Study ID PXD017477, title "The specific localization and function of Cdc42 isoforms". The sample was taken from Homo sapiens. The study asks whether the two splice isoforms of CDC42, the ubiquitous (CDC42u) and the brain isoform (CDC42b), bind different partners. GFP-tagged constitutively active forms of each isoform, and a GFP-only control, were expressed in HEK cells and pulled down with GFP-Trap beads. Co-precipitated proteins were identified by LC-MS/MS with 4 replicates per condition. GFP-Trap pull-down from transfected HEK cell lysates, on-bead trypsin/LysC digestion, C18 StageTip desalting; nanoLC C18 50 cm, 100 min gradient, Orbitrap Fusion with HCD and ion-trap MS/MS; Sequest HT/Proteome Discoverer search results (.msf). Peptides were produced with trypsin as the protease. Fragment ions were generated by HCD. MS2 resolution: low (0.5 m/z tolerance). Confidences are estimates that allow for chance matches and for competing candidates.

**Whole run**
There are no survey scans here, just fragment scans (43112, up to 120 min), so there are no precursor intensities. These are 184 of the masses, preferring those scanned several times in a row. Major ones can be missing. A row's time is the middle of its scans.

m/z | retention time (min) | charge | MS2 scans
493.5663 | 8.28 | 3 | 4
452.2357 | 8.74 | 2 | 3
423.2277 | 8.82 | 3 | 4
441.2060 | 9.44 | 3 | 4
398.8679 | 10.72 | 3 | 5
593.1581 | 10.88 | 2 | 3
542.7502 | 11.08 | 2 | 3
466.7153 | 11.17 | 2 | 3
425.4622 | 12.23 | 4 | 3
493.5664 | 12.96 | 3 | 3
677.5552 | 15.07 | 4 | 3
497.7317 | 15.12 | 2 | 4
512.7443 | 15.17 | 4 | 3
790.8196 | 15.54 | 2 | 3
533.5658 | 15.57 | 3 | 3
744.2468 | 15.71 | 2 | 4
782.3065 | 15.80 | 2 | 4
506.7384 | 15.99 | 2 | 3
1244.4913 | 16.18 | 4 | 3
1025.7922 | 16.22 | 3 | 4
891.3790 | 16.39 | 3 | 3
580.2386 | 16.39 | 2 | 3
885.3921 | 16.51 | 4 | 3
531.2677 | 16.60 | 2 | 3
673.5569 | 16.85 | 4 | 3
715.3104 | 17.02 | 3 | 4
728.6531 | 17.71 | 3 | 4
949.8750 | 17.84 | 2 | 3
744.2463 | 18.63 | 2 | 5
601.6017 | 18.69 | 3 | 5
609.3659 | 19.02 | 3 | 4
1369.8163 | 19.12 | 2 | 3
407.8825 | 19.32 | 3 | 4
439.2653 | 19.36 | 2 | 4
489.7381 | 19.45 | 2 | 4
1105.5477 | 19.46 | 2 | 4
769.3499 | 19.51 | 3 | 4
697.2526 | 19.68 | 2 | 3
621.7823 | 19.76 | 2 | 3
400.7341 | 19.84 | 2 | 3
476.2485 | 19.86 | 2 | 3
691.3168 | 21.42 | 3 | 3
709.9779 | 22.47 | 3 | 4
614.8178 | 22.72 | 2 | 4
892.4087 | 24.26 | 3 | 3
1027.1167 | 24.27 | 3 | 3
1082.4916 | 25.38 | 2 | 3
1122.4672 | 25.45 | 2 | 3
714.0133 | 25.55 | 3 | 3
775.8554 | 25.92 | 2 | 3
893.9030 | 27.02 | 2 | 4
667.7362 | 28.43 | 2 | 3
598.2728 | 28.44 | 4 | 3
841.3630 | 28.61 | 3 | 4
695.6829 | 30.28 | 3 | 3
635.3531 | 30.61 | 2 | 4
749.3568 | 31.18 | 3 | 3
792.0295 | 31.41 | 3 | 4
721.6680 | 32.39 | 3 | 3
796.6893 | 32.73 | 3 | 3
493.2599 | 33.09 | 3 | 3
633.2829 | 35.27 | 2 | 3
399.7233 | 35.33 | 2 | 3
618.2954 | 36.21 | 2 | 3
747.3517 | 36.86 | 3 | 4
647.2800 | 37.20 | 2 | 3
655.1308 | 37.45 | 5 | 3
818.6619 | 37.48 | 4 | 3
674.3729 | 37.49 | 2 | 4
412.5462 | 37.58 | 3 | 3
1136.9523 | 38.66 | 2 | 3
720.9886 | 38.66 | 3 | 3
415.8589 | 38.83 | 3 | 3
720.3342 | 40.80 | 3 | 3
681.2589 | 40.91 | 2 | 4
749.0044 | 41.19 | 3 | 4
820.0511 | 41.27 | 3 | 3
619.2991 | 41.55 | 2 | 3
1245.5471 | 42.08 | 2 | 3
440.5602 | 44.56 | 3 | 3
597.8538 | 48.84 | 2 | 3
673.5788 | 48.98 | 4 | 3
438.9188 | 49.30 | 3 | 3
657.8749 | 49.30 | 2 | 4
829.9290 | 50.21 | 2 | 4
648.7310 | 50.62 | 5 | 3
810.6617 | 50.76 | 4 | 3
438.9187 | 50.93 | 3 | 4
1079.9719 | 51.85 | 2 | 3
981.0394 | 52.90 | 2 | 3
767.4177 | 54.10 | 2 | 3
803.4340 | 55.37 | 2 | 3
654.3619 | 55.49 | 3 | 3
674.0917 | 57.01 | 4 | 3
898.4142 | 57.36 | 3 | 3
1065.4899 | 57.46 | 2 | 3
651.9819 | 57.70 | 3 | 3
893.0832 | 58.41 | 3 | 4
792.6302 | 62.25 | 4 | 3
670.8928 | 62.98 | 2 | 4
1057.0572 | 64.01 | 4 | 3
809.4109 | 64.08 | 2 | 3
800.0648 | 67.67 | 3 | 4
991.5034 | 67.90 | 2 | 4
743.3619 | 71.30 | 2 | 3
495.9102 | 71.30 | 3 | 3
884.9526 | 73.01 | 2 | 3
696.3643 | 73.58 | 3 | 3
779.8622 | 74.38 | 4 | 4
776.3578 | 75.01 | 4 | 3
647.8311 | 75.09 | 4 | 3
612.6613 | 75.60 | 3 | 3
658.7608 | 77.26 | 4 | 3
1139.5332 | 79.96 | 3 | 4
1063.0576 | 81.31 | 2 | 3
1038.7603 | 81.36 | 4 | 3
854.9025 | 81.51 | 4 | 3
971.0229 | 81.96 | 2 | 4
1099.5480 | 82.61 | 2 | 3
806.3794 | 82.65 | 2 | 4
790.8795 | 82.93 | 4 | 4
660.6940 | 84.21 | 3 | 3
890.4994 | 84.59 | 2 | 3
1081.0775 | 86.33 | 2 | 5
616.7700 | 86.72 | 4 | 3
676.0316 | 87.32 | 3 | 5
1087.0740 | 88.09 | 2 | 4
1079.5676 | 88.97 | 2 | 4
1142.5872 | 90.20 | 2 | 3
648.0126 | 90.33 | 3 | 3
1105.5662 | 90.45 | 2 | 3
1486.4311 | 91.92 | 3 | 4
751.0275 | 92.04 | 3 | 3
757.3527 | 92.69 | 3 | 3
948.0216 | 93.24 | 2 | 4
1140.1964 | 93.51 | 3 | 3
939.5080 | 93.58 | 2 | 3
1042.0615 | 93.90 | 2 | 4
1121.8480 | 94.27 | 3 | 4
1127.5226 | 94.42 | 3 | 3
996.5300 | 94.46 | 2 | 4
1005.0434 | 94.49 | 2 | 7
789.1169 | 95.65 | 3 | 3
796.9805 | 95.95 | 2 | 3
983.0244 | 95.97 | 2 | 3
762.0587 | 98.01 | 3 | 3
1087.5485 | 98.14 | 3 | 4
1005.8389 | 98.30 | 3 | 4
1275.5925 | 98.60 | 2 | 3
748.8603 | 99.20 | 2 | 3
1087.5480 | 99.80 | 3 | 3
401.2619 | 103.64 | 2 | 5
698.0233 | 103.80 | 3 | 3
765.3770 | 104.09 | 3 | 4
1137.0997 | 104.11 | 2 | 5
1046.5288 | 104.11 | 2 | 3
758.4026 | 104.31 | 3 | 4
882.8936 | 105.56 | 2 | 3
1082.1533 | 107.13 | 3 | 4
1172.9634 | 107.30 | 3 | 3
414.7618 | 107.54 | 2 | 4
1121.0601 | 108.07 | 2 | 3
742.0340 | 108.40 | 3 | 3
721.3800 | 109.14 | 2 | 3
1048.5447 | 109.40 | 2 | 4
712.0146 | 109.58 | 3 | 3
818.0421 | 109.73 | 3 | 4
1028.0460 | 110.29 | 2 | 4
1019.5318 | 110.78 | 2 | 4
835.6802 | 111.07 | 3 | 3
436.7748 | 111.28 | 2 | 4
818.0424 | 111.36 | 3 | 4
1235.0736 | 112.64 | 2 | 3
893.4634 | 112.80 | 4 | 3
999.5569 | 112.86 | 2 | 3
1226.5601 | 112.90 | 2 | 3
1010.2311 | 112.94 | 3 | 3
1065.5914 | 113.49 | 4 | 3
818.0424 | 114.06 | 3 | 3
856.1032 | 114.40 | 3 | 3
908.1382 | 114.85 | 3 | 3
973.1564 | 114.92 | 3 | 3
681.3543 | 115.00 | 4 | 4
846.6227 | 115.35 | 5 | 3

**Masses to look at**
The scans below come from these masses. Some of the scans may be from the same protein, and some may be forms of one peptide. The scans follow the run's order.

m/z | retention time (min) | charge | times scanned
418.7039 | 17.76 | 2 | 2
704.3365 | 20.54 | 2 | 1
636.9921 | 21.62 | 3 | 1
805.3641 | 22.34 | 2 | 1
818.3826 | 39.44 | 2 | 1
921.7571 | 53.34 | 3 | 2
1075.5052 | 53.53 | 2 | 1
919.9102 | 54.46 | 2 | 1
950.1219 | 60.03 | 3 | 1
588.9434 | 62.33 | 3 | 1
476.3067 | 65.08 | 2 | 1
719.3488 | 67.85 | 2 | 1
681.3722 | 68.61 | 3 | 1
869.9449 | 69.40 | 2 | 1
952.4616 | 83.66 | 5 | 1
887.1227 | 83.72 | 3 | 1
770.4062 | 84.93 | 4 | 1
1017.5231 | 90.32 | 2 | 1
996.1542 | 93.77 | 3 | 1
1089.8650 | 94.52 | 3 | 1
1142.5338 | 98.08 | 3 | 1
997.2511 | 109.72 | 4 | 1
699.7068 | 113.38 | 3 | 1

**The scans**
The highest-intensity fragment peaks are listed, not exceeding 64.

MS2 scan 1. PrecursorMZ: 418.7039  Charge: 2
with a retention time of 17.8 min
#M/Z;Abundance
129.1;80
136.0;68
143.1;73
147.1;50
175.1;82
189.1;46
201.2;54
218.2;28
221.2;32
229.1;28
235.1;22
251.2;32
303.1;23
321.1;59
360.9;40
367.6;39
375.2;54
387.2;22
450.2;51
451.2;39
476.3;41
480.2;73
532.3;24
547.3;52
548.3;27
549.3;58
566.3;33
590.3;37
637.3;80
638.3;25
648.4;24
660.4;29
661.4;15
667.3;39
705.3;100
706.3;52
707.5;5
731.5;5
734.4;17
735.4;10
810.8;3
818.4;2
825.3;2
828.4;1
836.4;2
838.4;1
Call: MGVVECAK (0.90)
From: Proliferation-associated protein 2G4 (PA2G4, Q9UQ80)
What each peak is: 129.1 = y1-18, 147.1 = y1, 189.1 = b2, 218.2 = y2, 303.1 = y3-18, 321.1 = y3, 387.2 = b4, 450.2 = y4, 532.3 = y5-17, 549.3 = y5, 648.4 = y6, 705.3 = y7, 706.3 = y7 isotope

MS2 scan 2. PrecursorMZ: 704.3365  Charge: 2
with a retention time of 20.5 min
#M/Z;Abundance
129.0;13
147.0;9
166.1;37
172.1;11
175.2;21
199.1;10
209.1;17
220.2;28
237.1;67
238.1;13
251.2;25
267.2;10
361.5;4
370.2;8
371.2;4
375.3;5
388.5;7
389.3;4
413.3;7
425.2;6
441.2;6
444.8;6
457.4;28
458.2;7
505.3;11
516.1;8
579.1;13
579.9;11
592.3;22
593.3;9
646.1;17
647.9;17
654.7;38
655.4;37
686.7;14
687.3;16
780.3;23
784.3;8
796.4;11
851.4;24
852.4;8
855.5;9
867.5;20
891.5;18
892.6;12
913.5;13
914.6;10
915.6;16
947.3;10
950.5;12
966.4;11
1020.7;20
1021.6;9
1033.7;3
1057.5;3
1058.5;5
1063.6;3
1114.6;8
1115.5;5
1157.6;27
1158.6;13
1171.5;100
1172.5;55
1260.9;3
Call: VHGGTTADMIYSR (0.98)
From: E3 ubiquitin-protein ligase RNF213 (RNF213, Q63HN8)
What each peak is: 175.2 = y1, 209.1 = a2, 237.1 = b2, 370.2 = b8^2+, 425.2 = y3, 654.7 = y12^2+, 784.3 = y6, 855.5 = y7, 1057.5 = y9, 1114.6 = y10, 1115.5 = y10 isotope, 1171.5 = y11, 1172.5 = y11 isotope

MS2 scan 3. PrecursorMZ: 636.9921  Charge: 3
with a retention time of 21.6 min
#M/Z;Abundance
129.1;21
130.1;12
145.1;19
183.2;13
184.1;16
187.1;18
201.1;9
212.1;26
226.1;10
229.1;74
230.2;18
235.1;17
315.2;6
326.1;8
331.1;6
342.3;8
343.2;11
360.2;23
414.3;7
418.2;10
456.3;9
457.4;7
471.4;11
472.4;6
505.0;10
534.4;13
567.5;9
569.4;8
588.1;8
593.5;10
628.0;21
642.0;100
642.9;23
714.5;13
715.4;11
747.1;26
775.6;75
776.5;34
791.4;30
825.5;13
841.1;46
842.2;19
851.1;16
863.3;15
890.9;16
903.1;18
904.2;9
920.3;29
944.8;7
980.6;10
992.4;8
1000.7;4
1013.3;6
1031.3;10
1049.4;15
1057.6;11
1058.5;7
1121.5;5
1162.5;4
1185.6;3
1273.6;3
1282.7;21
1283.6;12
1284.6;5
Call: NNMGPIPKDDLNERPAK (0.99)
From: Transcriptional repressor NF-X1 (NFX1, Q12986)
What each peak is: 129.1 = y1-18, 201.1 = a2 or y2-17, 212.1 = b2-17, 229.1 = b2, 315.2 = y3, 342.3 = b3-18, 343.2 = b3-17, 360.2 = b3, 414.3 = y7^2+, 471.4 = y4, 593.5 = y10^2+, 642.0 = y11^2+, 714.5 = y6, 747.1 = y13^2+, 775.6 = y14^2+, 841.1 = y15^2+, 1057.6 = y9, 1058.5 = y9 isotope, 1185.6 = y10, 1282.7 = y11, 1283.6 = y11 isotope

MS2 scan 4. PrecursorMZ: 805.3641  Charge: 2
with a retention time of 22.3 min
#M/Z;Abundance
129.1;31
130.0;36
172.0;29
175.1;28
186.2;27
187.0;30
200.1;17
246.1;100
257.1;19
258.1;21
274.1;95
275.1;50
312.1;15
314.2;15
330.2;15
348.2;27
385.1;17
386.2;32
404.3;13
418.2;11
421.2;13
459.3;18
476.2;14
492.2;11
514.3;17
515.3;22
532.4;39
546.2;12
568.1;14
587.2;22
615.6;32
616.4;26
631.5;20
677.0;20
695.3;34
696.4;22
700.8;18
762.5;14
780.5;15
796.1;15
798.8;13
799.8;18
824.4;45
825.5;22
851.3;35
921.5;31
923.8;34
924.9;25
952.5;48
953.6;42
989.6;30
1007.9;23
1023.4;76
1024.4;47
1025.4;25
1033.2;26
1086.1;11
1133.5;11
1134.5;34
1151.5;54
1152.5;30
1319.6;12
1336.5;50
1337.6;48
Call: SWGQQAQEYQEQK (0.99)
From: F-actin-uncapping protein LRRC16A (CARMIL1, Q5VZK9)
What each peak is: 129.1 = y1-18, 130.0 = y1-17, 246.1 = a2, 257.1 = y2-18, 258.1 = y2-17, 274.1 = b2, 386.2 = y3-18, 404.3 = y3, 459.3 = b4, 514.3 = y4-18, 515.3 = y4-17, 532.4 = y4, 587.2 = b5, 695.3 = y5, 824.4 = y6, 825.5 = y6 isotope, 952.5 = y7, 1023.4 = y8, 1024.4 = y8 isotope, 1133.5 = y9-18, 1151.5 = y9, 1152.5 = y9 isotope, 1319.6 = y11-17, 1336.5 = y11, 1337.6 = y11 isotope

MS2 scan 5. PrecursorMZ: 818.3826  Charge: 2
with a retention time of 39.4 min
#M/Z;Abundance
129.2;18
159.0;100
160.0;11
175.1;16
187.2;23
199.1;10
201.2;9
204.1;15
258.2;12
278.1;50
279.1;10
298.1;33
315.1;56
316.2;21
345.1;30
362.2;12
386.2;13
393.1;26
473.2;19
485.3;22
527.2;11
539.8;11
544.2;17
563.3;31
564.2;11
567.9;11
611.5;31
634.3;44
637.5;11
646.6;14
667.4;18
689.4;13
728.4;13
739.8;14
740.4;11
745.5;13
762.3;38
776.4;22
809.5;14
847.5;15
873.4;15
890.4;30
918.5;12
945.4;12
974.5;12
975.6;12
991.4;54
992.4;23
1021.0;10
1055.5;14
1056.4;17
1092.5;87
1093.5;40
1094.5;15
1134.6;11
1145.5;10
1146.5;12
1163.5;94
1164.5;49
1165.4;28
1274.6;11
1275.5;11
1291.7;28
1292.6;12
Call: SAWQATTQQAGLDCR (0.90)
From: E3 ubiquitin-protein ligase ZNF598 (ZNF598, Q86UK7)
What each peak is: 175.1 = y1, 278.1 = y2, 345.1 = b3, 393.1 = y3, 473.2 = b4, 527.2 = b5-17, 544.2 = b5, 563.3 = y5, 564.2 = y5 isotope, 634.3 = y6, 728.4 = b7-18, 762.3 = y7, 809.5 = precursor-18^2+, 890.4 = y8, 991.4 = y9, 992.4 = y9 isotope, 1055.5 = b10-18, 1056.4 = b10-17, 1092.5 = y10, 1093.5 = y10 isotope, 1145.5 = y11-18, 1146.5 = y11-17, 1163.5 = y11, 1164.5 = y11 isotope, 1291.7 = y12, 1292.6 = y12 isotope

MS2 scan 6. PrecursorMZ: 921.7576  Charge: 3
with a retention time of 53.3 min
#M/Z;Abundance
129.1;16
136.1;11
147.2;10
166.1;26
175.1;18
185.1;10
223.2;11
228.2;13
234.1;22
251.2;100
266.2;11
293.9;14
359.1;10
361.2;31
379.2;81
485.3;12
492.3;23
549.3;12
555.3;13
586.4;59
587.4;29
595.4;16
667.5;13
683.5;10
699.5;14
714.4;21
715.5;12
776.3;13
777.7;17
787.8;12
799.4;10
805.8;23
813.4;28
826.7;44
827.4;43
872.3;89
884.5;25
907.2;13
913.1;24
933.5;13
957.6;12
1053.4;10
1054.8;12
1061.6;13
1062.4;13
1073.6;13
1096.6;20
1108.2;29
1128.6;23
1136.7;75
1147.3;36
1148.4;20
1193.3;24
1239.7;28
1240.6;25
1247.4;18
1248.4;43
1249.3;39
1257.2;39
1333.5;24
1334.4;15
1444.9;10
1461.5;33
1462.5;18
Call: IHQIGPGMVQQIQS[-18.0106]VCM[+15.9949]ECQGHGER (0.20) / IHQIGPGMVQQIQSVCM[+15.9949]E[-18.0106]CQGHGER (0.15) / something else (0.65)
From: DnaJ homolog subfamily A member 1 (DNAJA1, P31689), if the peptide is right
What each peak is, assuming the first: 175.1 = y1, 223.2 = a2, 251.2 = b2, 361.2 = y3, 379.2 = b3, 492.3 = b4, 549.3 = b5, 555.3 = y5, 595.4 = b11^2+, 667.5 = y12^2+, 787.8 = y14^2+, 933.5 = b9, 1061.6 = b10, 1062.4 = y9, 1108.2 = y20^2+, 1136.7 = y21^2+, 1193.3 = y22^2+ or b22-18^2+, 1257.2 = y23^2+, 1333.5 = y12, 1334.4 = y12 isotope, 1461.5 = y13, 1462.5 = y13 isotope

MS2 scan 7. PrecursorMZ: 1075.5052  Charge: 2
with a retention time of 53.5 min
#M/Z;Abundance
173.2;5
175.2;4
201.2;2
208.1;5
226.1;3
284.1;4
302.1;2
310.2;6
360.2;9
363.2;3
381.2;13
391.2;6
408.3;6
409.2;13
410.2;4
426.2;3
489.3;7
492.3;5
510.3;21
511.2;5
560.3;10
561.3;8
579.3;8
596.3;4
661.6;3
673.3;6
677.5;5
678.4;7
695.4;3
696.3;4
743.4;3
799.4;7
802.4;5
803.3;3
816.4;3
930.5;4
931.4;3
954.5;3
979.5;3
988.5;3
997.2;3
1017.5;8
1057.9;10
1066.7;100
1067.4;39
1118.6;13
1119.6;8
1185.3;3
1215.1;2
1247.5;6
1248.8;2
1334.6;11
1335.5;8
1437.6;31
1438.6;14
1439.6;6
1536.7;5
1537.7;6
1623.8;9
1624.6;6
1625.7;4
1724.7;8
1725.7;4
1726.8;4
Call: QPTVTSVCSETSQELAEGQR (0.90)
From: PDZ and LIM domain protein 5 (PDLIM5, Q96HC4)
What each peak is: 175.2 = y1, 208.1 = b2-18, 226.1 = b2, 310.2 = b3-17, 360.2 = y3, 408.3 = b4-18, 409.2 = b4-17, 410.2 = b4-17 isotope, 426.2 = b4, 489.3 = y4, 510.3 = b5-17, 511.2 = b5-17 isotope, 560.3 = y5, 596.3 = b6-18, 673.3 = y6, 695.4 = b7-18, 696.3 = b7-17, 799.4 = b8-17, 802.4 = y7, 803.3 = y7 isotope, 816.4 = b8, 930.5 = y8, 931.4 = y8 isotope, 1017.5 = y9, 1066.7 = precursor-18^2+, 1118.6 = y10, 1119.6 = y10 isotope, 1247.5 = y11, 1334.6 = y12, 1335.5 = y12 isotope, 1437.6 = y13, 1438.6 = y13 isotope, 1536.7 = y14, 1537.7 = y14 isotope, 1623.8 = y15, 1624.6 = y15 isotope, 1724.7 = y16, 1725.7 = y16 isotope

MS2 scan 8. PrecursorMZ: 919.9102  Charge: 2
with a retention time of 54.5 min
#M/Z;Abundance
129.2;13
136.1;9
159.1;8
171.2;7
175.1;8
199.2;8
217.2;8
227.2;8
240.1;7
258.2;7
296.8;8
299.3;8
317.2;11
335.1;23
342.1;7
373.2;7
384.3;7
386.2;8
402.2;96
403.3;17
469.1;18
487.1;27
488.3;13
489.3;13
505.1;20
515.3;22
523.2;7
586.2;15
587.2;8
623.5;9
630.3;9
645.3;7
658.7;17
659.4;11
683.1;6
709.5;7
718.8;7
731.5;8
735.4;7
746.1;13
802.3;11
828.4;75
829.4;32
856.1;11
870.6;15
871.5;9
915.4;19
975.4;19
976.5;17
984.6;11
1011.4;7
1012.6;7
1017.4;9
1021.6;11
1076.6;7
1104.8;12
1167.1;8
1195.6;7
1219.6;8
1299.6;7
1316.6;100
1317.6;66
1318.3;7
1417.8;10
Call: SCGSSTPDEFPTDIPGTK (0.90)
From: Eukaryotic translation initiation factor 2 subunit 3 (EIF2S3, P41091)
What each peak is: 129.2 = y1-18, 317.2 = b4-18, 335.1 = b4, 384.3 = y4-18, 402.2 = y4, 403.3 = y4 isotope, 505.1 = b6-18, 515.3 = y5, 523.2 = b6, 630.3 = y6, 709.5 = y13^2+, 731.5 = y7, 735.4 = b8, 828.4 = y8, 829.4 = y8 isotope, 975.4 = y9, 1011.4 = b10, 1219.6 = y11, 1299.6 = y12-17, 1316.6 = y12, 1317.6 = y12 isotope, 1417.8 = y13

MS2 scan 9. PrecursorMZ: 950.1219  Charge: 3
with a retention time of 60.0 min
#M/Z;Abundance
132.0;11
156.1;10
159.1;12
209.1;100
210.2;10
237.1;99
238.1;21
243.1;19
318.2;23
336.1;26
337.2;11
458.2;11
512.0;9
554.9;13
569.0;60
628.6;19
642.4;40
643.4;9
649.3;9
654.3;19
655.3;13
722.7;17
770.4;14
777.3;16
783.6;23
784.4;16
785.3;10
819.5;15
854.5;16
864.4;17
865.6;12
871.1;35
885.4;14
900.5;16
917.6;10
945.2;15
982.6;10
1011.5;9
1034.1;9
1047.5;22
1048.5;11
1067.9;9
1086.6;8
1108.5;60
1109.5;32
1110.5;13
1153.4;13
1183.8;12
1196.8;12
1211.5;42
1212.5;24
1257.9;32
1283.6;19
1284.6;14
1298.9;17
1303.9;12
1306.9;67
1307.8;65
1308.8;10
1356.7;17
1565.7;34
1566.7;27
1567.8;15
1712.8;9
Call: HVVFTAETHNFPTGVCPFSGATTGTGGR (0.90)
From: Phosphoribosylformylglycinamidine synthase (PFAS, O15067)
What each peak is: 209.1 = a2, 237.1 = b2, 318.2 = b3-18, 336.1 = b3, 512.0 = b9^2+, 554.9 = y12^2+, 569.0 = b10^2+, 642.4 = b11^2+, 649.3 = y7, 770.4 = b14^2+, 777.3 = y9, 783.6 = y17^2+, 819.5 = b15^2+, 864.4 = y10, 865.6 = y10 isotope, 871.1 = b16^2+, 885.4 = b8, 982.6 = y20^2+, 1011.5 = y11, 1108.5 = y12, 1109.5 = y12 isotope, 1183.8 = y24^2+, 1211.5 = y13, 1212.5 = y13 isotope, 1283.6 = b11, 1284.6 = b11 isotope, 1306.9 = y26^2+, 1565.7 = y17, 1566.7 = y17 isotope, 1712.8 = y18

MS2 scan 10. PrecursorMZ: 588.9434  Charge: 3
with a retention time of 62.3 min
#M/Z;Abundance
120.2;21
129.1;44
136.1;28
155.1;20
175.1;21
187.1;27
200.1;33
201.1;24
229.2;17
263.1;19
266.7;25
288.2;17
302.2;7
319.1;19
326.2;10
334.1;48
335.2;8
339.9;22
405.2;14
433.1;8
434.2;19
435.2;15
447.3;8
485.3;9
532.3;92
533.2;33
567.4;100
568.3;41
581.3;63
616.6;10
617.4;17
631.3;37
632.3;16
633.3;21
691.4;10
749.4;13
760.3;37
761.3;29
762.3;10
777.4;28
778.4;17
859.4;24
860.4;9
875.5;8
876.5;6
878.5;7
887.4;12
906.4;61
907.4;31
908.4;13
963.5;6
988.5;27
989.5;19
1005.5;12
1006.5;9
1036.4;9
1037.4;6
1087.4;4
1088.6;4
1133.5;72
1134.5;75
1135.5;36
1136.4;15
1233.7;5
Call: AGAFDAVPCYHWSVGGK (0.90)
From: Monofunctional C1-tetrahydrofolate synthase, mitochondrial (MTHFD1L, Q6UB35)
What each peak is: 120.2 = immonium F, 129.1 = b2, 136.1 = immonium Y, 187.1 = y2-17, 200.1 = b3, 319.1 = a4, 434.2 = a5, 447.3 = y5, 567.4 = y10^2+, 616.6 = y11^2+, 633.3 = y6, 1036.4 = y9, 1037.4 = y9 isotope, 1133.5 = y10

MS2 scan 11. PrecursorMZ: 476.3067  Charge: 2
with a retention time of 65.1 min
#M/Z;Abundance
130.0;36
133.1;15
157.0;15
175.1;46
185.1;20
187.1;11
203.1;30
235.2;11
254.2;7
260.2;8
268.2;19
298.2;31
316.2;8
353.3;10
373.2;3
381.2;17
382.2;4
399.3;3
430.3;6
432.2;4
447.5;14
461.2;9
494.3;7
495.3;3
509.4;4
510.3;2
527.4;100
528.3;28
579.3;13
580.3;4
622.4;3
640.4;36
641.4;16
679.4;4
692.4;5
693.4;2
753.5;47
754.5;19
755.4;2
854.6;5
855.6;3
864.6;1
Call: unknown

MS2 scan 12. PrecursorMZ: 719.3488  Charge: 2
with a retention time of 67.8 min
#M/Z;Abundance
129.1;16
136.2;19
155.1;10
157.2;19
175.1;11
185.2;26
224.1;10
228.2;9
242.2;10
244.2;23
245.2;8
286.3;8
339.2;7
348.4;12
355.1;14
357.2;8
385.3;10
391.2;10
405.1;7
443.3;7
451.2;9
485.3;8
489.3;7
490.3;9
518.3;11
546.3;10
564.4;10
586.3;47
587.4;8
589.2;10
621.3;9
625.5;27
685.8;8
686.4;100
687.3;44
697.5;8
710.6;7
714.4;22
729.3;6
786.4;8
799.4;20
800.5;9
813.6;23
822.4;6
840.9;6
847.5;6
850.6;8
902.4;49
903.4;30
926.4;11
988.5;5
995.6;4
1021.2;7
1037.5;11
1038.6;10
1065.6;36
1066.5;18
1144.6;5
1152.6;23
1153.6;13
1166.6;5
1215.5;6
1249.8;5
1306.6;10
Call: MGPSYCLPPTFPK (0.90)
From: Phosphoribosylformylglycinamidine synthase (PFAS, O15067)
What each peak is: 129.1 = y1-18, 136.2 = immonium Y, 244.2 = y2, 286.3 = b3, 355.1 = b4-18, 391.2 = y3, 518.3 = b5-18, 589.2 = y5, 621.3 = b6-18, 625.5 = y11^2+, 686.4 = y6, 687.3 = y6 isotope, 799.4 = y7, 800.5 = y7 isotope, 902.4 = y8, 903.4 = y8 isotope, 1065.6 = y9, 1066.5 = y9 isotope, 1152.6 = y10, 1153.6 = y10 isotope, 1166.6 = a11, 1249.8 = y11, 1306.6 = y12

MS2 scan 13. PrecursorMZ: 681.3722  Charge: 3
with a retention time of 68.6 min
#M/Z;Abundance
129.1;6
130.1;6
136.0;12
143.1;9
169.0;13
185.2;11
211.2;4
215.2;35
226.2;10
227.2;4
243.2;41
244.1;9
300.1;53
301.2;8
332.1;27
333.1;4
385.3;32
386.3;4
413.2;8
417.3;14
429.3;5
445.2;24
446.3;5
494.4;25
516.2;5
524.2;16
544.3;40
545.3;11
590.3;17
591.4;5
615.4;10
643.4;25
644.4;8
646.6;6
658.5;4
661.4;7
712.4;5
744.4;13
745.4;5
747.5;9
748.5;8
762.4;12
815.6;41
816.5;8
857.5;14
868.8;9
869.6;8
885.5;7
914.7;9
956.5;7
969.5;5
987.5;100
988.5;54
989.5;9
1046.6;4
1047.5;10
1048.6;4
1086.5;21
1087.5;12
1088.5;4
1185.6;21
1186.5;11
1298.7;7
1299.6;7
Call: LEGIPAYIVVPQTAPDCKK (0.90)
From: Serine racemase (SRR, Q9GZT4)
What each peak is: 129.1 = y1-18, 136.0 = immonium Y, 215.2 = a2, 243.2 = b2, 300.1 = b3, 385.3 = a4, 413.2 = b4, 494.4 = y9^2+, 590.3 = y5, 591.4 = y5 isotope, 661.4 = y6, 744.4 = b7, 762.4 = y7, 815.6 = y15^2+, 857.5 = b8, 956.5 = b9, 969.5 = y9-18, 987.5 = y9, 988.5 = y9 isotope, 1086.5 = y10, 1087.5 = y10 isotope, 1185.6 = y11, 1186.5 = y11 isotope, 1298.7 = y12, 1299.6 = y12 isotope

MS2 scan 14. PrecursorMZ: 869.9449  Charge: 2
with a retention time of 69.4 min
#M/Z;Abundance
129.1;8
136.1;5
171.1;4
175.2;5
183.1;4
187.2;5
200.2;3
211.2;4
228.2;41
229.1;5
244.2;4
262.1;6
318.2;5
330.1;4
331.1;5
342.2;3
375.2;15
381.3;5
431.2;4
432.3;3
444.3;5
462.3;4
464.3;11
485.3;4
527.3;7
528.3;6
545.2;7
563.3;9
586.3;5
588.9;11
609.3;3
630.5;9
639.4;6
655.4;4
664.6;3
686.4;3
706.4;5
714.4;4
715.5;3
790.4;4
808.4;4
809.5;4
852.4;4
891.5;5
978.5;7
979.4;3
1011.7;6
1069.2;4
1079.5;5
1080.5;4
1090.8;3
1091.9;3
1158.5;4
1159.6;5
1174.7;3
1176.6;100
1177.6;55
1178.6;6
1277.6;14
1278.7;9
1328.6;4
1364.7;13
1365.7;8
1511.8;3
Call: LNFSTPTSTNIVSVCR (0.90)
From: Phosphoribosylformylglycinamidine synthase (PFAS, O15067)
What each peak is: 175.2 = y1, 200.2 = a2, 211.2 = b2-17, 228.2 = b2, 375.2 = b3, 444.3 = b4-18, 462.3 = b4, 464.3 = y4, 563.3 = y5 or b5, 588.9 = y11^2+, 630.5 = y12-18^2+, 639.4 = y12^2+, 790.4 = y7, 891.5 = y8, 978.5 = y9, 979.4 = y9 isotope, 1079.5 = y10, 1080.5 = y10 isotope, 1176.6 = y11, 1177.6 = y11 isotope, 1277.6 = y12, 1278.7 = y12 isotope, 1364.7 = y13, 1365.7 = y13 isotope, 1511.8 = y14

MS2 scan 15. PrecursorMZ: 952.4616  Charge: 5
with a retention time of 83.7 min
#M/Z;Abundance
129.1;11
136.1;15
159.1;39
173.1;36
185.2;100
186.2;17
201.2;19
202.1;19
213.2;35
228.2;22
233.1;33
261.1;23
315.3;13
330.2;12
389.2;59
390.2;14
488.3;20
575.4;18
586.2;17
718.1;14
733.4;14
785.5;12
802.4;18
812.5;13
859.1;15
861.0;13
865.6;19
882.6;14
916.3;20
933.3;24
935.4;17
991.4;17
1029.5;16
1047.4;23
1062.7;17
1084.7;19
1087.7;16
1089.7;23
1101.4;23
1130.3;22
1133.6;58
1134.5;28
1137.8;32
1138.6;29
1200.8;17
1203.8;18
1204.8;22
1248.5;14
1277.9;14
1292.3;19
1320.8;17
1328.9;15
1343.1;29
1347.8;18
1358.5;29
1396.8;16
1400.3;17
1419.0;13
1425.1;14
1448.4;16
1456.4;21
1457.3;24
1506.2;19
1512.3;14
Call: no peptide assigned

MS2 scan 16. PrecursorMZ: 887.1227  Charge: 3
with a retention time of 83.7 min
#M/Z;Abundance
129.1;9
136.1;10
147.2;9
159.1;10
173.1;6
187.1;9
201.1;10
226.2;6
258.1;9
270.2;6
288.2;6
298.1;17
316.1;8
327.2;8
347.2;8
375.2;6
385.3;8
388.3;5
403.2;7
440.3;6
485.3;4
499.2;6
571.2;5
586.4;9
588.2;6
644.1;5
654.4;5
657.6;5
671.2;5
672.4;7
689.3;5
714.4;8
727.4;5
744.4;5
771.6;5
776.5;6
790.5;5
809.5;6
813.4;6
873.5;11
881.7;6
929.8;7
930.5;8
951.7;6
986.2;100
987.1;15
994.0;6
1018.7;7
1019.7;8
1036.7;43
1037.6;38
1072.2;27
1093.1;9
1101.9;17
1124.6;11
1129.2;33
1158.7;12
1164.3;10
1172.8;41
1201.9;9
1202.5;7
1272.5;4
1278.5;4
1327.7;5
Call: DSLSNATPCAVLRPSGAVVTLECVEK (0.90)
From: Nitric oxide synthase-interacting protein (NOSIP, Q9Y314)
What each peak is: 129.1 = y1-18, 147.2 = y1, 258.1 = y2-18, 288.2 = a3, 298.1 = b3-18, 316.1 = b3, 375.2 = y3, 385.3 = b4-18, 403.2 = b4, 499.2 = b5-18, 571.2 = b6-17, 588.2 = b6, 671.2 = b7-18, 672.4 = b7-17, 689.3 = b7, 744.4 = y14^2+, 986.2 = y19^2+, 1019.7 = y9, 1036.7 = y20^2+, 1072.2 = y21^2+, 1129.2 = y22^2+, 1172.8 = y23^2+

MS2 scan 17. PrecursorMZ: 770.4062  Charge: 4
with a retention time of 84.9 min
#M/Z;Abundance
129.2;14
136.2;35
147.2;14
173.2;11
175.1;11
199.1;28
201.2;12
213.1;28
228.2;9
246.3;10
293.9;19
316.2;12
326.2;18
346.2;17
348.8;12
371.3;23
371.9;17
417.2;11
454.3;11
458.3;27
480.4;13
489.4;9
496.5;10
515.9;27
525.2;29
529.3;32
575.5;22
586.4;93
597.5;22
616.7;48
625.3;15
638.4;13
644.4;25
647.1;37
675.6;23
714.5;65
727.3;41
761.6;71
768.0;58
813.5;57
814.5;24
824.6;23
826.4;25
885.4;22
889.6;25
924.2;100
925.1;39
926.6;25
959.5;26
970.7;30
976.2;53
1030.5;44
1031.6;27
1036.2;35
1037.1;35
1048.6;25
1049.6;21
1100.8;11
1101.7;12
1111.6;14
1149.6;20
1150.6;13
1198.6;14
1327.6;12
Call: APGSLVISAYAVCPDITATVTPDLKHPEGR (0.90)
From: Phosphoribosylformylglycinamidine synthase (PFAS, O15067)
What each peak is: 136.2 = immonium Y, 175.1 = y1, 458.3 = y4, 480.4 = b10^2+, 525.2 = b6 or y9^2+, 575.5 = y10^2+, 616.7 = y17^3+, 638.4 = b7, 675.6 = y12^2+, 761.6 = y14^2+ or y21^3+, 885.4 = y25^3+, 924.2 = y17^2+, 959.5 = b10, 1030.5 = b11, 1048.6 = y9, 1049.6 = y9 isotope, 1111.6 = b12-18, 1149.6 = y10, 1150.6 = y10 isotope, 1327.6 = y25^2+

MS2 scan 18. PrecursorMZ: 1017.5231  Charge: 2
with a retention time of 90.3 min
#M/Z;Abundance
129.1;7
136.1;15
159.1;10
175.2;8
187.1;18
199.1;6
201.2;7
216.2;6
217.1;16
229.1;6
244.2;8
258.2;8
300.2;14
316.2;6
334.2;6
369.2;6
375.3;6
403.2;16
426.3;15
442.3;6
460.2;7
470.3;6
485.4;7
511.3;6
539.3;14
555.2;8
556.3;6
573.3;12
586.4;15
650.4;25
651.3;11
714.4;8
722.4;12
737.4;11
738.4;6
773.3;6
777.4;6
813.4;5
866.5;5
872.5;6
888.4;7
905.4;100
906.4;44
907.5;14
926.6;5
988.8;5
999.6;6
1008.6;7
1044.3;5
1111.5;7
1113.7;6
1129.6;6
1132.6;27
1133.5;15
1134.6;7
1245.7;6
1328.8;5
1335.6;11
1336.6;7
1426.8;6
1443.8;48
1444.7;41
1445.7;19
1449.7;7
Call: SVLCSTPTINIPASPFMQK (0.90)
From: Lymphokine-activated killer T-cell-originated protein kinase (PBK, Q96KB5)
What each peak is: 129.1 = y1-18, 159.1 = a2, 187.1 = b2, 258.2 = y2-17, 300.2 = b3, 375.3 = a4, 403.2 = b4, 573.3 = b6-18, 650.4 = y5, 651.3 = y5 isotope, 722.4 = y13^2+, 737.4 = y6, 738.4 = y6 isotope, 888.4 = y8-17, 905.4 = y8, 906.4 = y8 isotope, 999.6 = b10-17, 1008.6 = precursor-18^2+, 1111.5 = b11-18, 1129.6 = b11, 1132.6 = y10, 1133.5 = y10 isotope, 1245.7 = y11, 1328.8 = y12-18, 1443.8 = y13, 1444.7 = y13 isotope

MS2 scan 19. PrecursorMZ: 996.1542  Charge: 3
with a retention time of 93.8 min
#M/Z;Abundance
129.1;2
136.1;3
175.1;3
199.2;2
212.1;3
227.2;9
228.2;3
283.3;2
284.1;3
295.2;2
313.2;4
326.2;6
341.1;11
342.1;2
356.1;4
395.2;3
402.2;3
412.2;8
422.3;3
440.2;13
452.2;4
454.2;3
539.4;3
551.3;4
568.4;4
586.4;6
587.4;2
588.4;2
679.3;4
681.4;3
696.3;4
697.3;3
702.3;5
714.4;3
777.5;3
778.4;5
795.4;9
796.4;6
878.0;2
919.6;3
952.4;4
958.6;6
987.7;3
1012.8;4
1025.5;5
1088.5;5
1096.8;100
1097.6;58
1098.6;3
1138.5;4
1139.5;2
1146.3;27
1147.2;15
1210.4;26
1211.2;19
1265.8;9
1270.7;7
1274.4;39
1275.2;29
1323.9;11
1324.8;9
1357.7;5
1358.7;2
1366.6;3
Call: GGPEVQQVPAGERPLWFICSGMGTQWR (0.90)
From: Fatty acid synthase (FASN, P49327)
What each peak is: 175.1 = y1, 212.1 = b3, 313.2 = a4, 341.1 = b4, 412.2 = a5, 422.3 = b5-18, 440.2 = b5, 551.3 = b6-17, 568.4 = b6, 679.3 = b7-17, 696.3 = b7, 777.5 = b8-18, 795.4 = b8, 919.6 = y15^2+, 1025.5 = y9, 1096.8 = y19^2+, 1138.5 = y10, 1139.5 = y10 isotope, 1146.3 = y20^2+, 1210.4 = y21^2+, 1274.4 = y22^2+, 1323.9 = y23^2+

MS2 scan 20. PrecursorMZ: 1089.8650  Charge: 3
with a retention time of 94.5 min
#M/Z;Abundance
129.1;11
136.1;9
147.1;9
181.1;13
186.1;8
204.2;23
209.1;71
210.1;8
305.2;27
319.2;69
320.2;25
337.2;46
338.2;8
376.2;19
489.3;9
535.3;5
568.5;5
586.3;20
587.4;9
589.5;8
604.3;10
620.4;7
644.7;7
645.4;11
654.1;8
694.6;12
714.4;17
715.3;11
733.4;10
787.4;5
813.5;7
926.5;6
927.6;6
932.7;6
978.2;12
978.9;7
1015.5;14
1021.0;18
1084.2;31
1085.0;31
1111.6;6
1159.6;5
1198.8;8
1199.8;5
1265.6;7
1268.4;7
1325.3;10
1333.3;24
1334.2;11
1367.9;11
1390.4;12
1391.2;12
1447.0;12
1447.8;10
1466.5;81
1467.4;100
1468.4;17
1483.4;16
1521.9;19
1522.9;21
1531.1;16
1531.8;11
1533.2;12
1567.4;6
Call: HAQPTCPGAQLCT[-18.0106]VYYASLNFRDIM[+15.9949]LATGK (0.10) / HAQPTCPGAQLCTVYYAS[-18.0106]LNFRDIM[+15.9949]LATGK (0.05) / HAQPTCPGAQLCTVYYASLNFRD[-18.0106]IM[+15.9949]LATGK (0.05) / HAQPTCP[+15.9949]GAQLCT[-18.0106]VYYASLNFRDIMLATGK (0.05) / something else (0.75)
From: Fatty acid synthase (FASN, P49327), if the peptide is right
What each peak is, assuming the first: 129.1 = y1-18, 136.1 = immonium Y, 147.1 = y1, 181.1 = a2, 186.1 = y2-18, 204.2 = y2, 209.1 = b2, 305.2 = y3, 319.2 = b3-18 or y6^2+, 337.2 = b3, 376.2 = y4, 489.3 = y5, 535.3 = b5, 604.3 = b12^2+, 620.4 = b6-18, 978.2 = y27^3+, 1084.2 = precursor-18^3+, 1390.4 = b25^2+, 1447.0 = b26^2+, 1466.5 = y27^2+, 1533.2 = b28^2+

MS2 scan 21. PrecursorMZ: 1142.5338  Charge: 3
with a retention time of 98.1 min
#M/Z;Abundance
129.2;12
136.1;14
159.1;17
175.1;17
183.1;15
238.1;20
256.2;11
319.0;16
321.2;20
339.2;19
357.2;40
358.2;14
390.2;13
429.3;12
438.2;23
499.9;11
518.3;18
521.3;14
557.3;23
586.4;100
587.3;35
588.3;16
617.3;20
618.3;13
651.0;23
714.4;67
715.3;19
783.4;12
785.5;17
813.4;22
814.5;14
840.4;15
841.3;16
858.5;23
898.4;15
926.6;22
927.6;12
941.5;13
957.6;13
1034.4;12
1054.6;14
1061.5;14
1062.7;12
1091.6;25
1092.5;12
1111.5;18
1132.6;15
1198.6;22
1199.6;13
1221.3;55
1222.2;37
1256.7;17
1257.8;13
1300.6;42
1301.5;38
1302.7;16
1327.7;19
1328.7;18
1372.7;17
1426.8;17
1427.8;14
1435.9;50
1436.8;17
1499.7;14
Call: [+42.0106]-SAPSATPIFAPGENCSPAWGAAPAAYDAADTHLR (0.90)
From: Guanidinoacetate N-methyltransferase (GAMT, Q14353)
What each peak is: 136.1 = immonium Y, 159.1 = immonium W, 175.1 = y1, 183.1 = b2-18, 321.2 = y5^2+, 357.2 = y6^2+ or a4, 438.2 = b5-18, 557.3 = b6, 586.4 = y17^3+, 651.0 = y12^2+, 783.4 = y7, 898.4 = y8, 1054.6 = b22-18^2+ or a11, 1061.5 = y9, 1132.6 = y10, 1221.3 = y24^2+, 1256.7 = y25^2+, 1300.6 = y12, 1301.5 = y12 isotope, 1499.7 = y15

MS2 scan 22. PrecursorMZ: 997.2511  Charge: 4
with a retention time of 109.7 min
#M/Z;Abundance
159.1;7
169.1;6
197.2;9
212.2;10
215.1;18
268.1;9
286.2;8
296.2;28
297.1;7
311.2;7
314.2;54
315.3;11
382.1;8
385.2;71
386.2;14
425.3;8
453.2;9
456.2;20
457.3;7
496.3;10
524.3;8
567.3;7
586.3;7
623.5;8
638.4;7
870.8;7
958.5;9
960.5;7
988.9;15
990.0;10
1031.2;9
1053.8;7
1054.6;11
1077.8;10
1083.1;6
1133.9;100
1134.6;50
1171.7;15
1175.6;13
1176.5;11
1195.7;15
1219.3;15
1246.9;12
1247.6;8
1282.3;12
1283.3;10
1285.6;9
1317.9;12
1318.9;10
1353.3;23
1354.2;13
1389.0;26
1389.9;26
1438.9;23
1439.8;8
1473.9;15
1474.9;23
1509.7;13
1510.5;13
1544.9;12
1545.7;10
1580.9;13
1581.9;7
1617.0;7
Call: not identified

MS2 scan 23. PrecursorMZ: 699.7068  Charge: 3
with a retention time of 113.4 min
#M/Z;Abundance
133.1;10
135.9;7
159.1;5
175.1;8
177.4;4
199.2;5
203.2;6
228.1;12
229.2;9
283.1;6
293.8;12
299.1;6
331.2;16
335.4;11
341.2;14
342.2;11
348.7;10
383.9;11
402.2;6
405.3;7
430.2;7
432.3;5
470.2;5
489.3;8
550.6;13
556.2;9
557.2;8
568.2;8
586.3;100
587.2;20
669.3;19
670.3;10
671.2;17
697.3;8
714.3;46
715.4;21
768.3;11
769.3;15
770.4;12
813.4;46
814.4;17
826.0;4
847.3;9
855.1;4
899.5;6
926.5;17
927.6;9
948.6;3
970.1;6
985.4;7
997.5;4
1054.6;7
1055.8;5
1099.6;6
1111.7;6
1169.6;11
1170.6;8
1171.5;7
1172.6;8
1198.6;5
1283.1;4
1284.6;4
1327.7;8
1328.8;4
Call: SAVPDLSSDLGMNIFKKFK (0.99)
From: Protein unc-80 homolog (UNC80, Q8N2C7)
What each peak is: 159.1 = b2, 405.3 = y3-17, 470.2 = b5, 550.6 = y4, 671.2 = y11^2+, 697.3 = y5, 714.3 = y12^2+, 970.1 = y17^2+, 985.4 = b10

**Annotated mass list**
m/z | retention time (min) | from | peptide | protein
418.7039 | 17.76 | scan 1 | MGVVECAK | PA2G4
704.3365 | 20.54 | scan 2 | VHGGTTADMIYSR | RNF213
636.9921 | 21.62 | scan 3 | NNMGPIPKDDLNERPAK | NFX1
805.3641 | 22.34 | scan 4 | SWGQQAQEYQEQK | CARMIL1
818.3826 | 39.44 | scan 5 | SAWQATTQQAGLDCR | ZNF598
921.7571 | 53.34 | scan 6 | IHQIGPGMVQQIQS[-18.0106]VCM[+15.9949]ECQGHGER (only a guess) | DNAJA1, if the peptide is right
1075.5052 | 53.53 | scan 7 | QPTVTSVCSETSQELAEGQR | PDLIM5
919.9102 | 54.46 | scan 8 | SCGSSTPDEFPTDIPGTK | EIF2S3
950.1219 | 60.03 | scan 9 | HVVFTAETHNFPTGVCPFSGATTGTGGR | PFAS
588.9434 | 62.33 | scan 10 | AGAFDAVPCYHWSVGGK | MTHFD1L
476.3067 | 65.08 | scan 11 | unknown | -
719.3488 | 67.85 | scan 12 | MGPSYCLPPTFPK | PFAS
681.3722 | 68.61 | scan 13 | LEGIPAYIVVPQTAPDCKK | SRR
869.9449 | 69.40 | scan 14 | LNFSTPTSTNIVSVCR | PFAS
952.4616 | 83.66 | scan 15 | unknown | -
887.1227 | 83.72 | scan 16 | DSLSNATPCAVLRPSGAVVTLECVEK | NOSIP
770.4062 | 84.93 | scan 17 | APGSLVISAYAVCPDITATVTPDLKHPEGR | PFAS
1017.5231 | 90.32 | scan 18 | SVLCSTPTINIPASPFMQK | PBK
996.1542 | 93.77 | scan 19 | GGPEVQQVPAGERPLWFICSGMGTQWR | FASN
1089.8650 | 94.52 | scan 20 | HAQPTCPGAQLCT[-18.0106]VYYASLNFRDIM[+15.9949]LATGK (only a guess) | FASN, if the peptide is right
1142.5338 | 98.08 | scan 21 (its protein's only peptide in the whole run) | [+42.0106]-SAPSATPIFAPGENCSPAWGAAPAAYDAADTHLR | GAMT (rests on one peptide)
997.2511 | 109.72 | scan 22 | unknown | -
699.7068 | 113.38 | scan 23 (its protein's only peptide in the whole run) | SAVPDLSSDLGMNIFKKFK | UNC80 (rests on one peptide)

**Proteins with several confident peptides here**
- Scans 9, 12, 14 and 17: 4 peptides of Phosphoribosylformylglycinamidine synthase (PFAS, O15067). These scans cover residues 94-109, 303-330, 819-848 and 1039-1051 of its 1338 residues.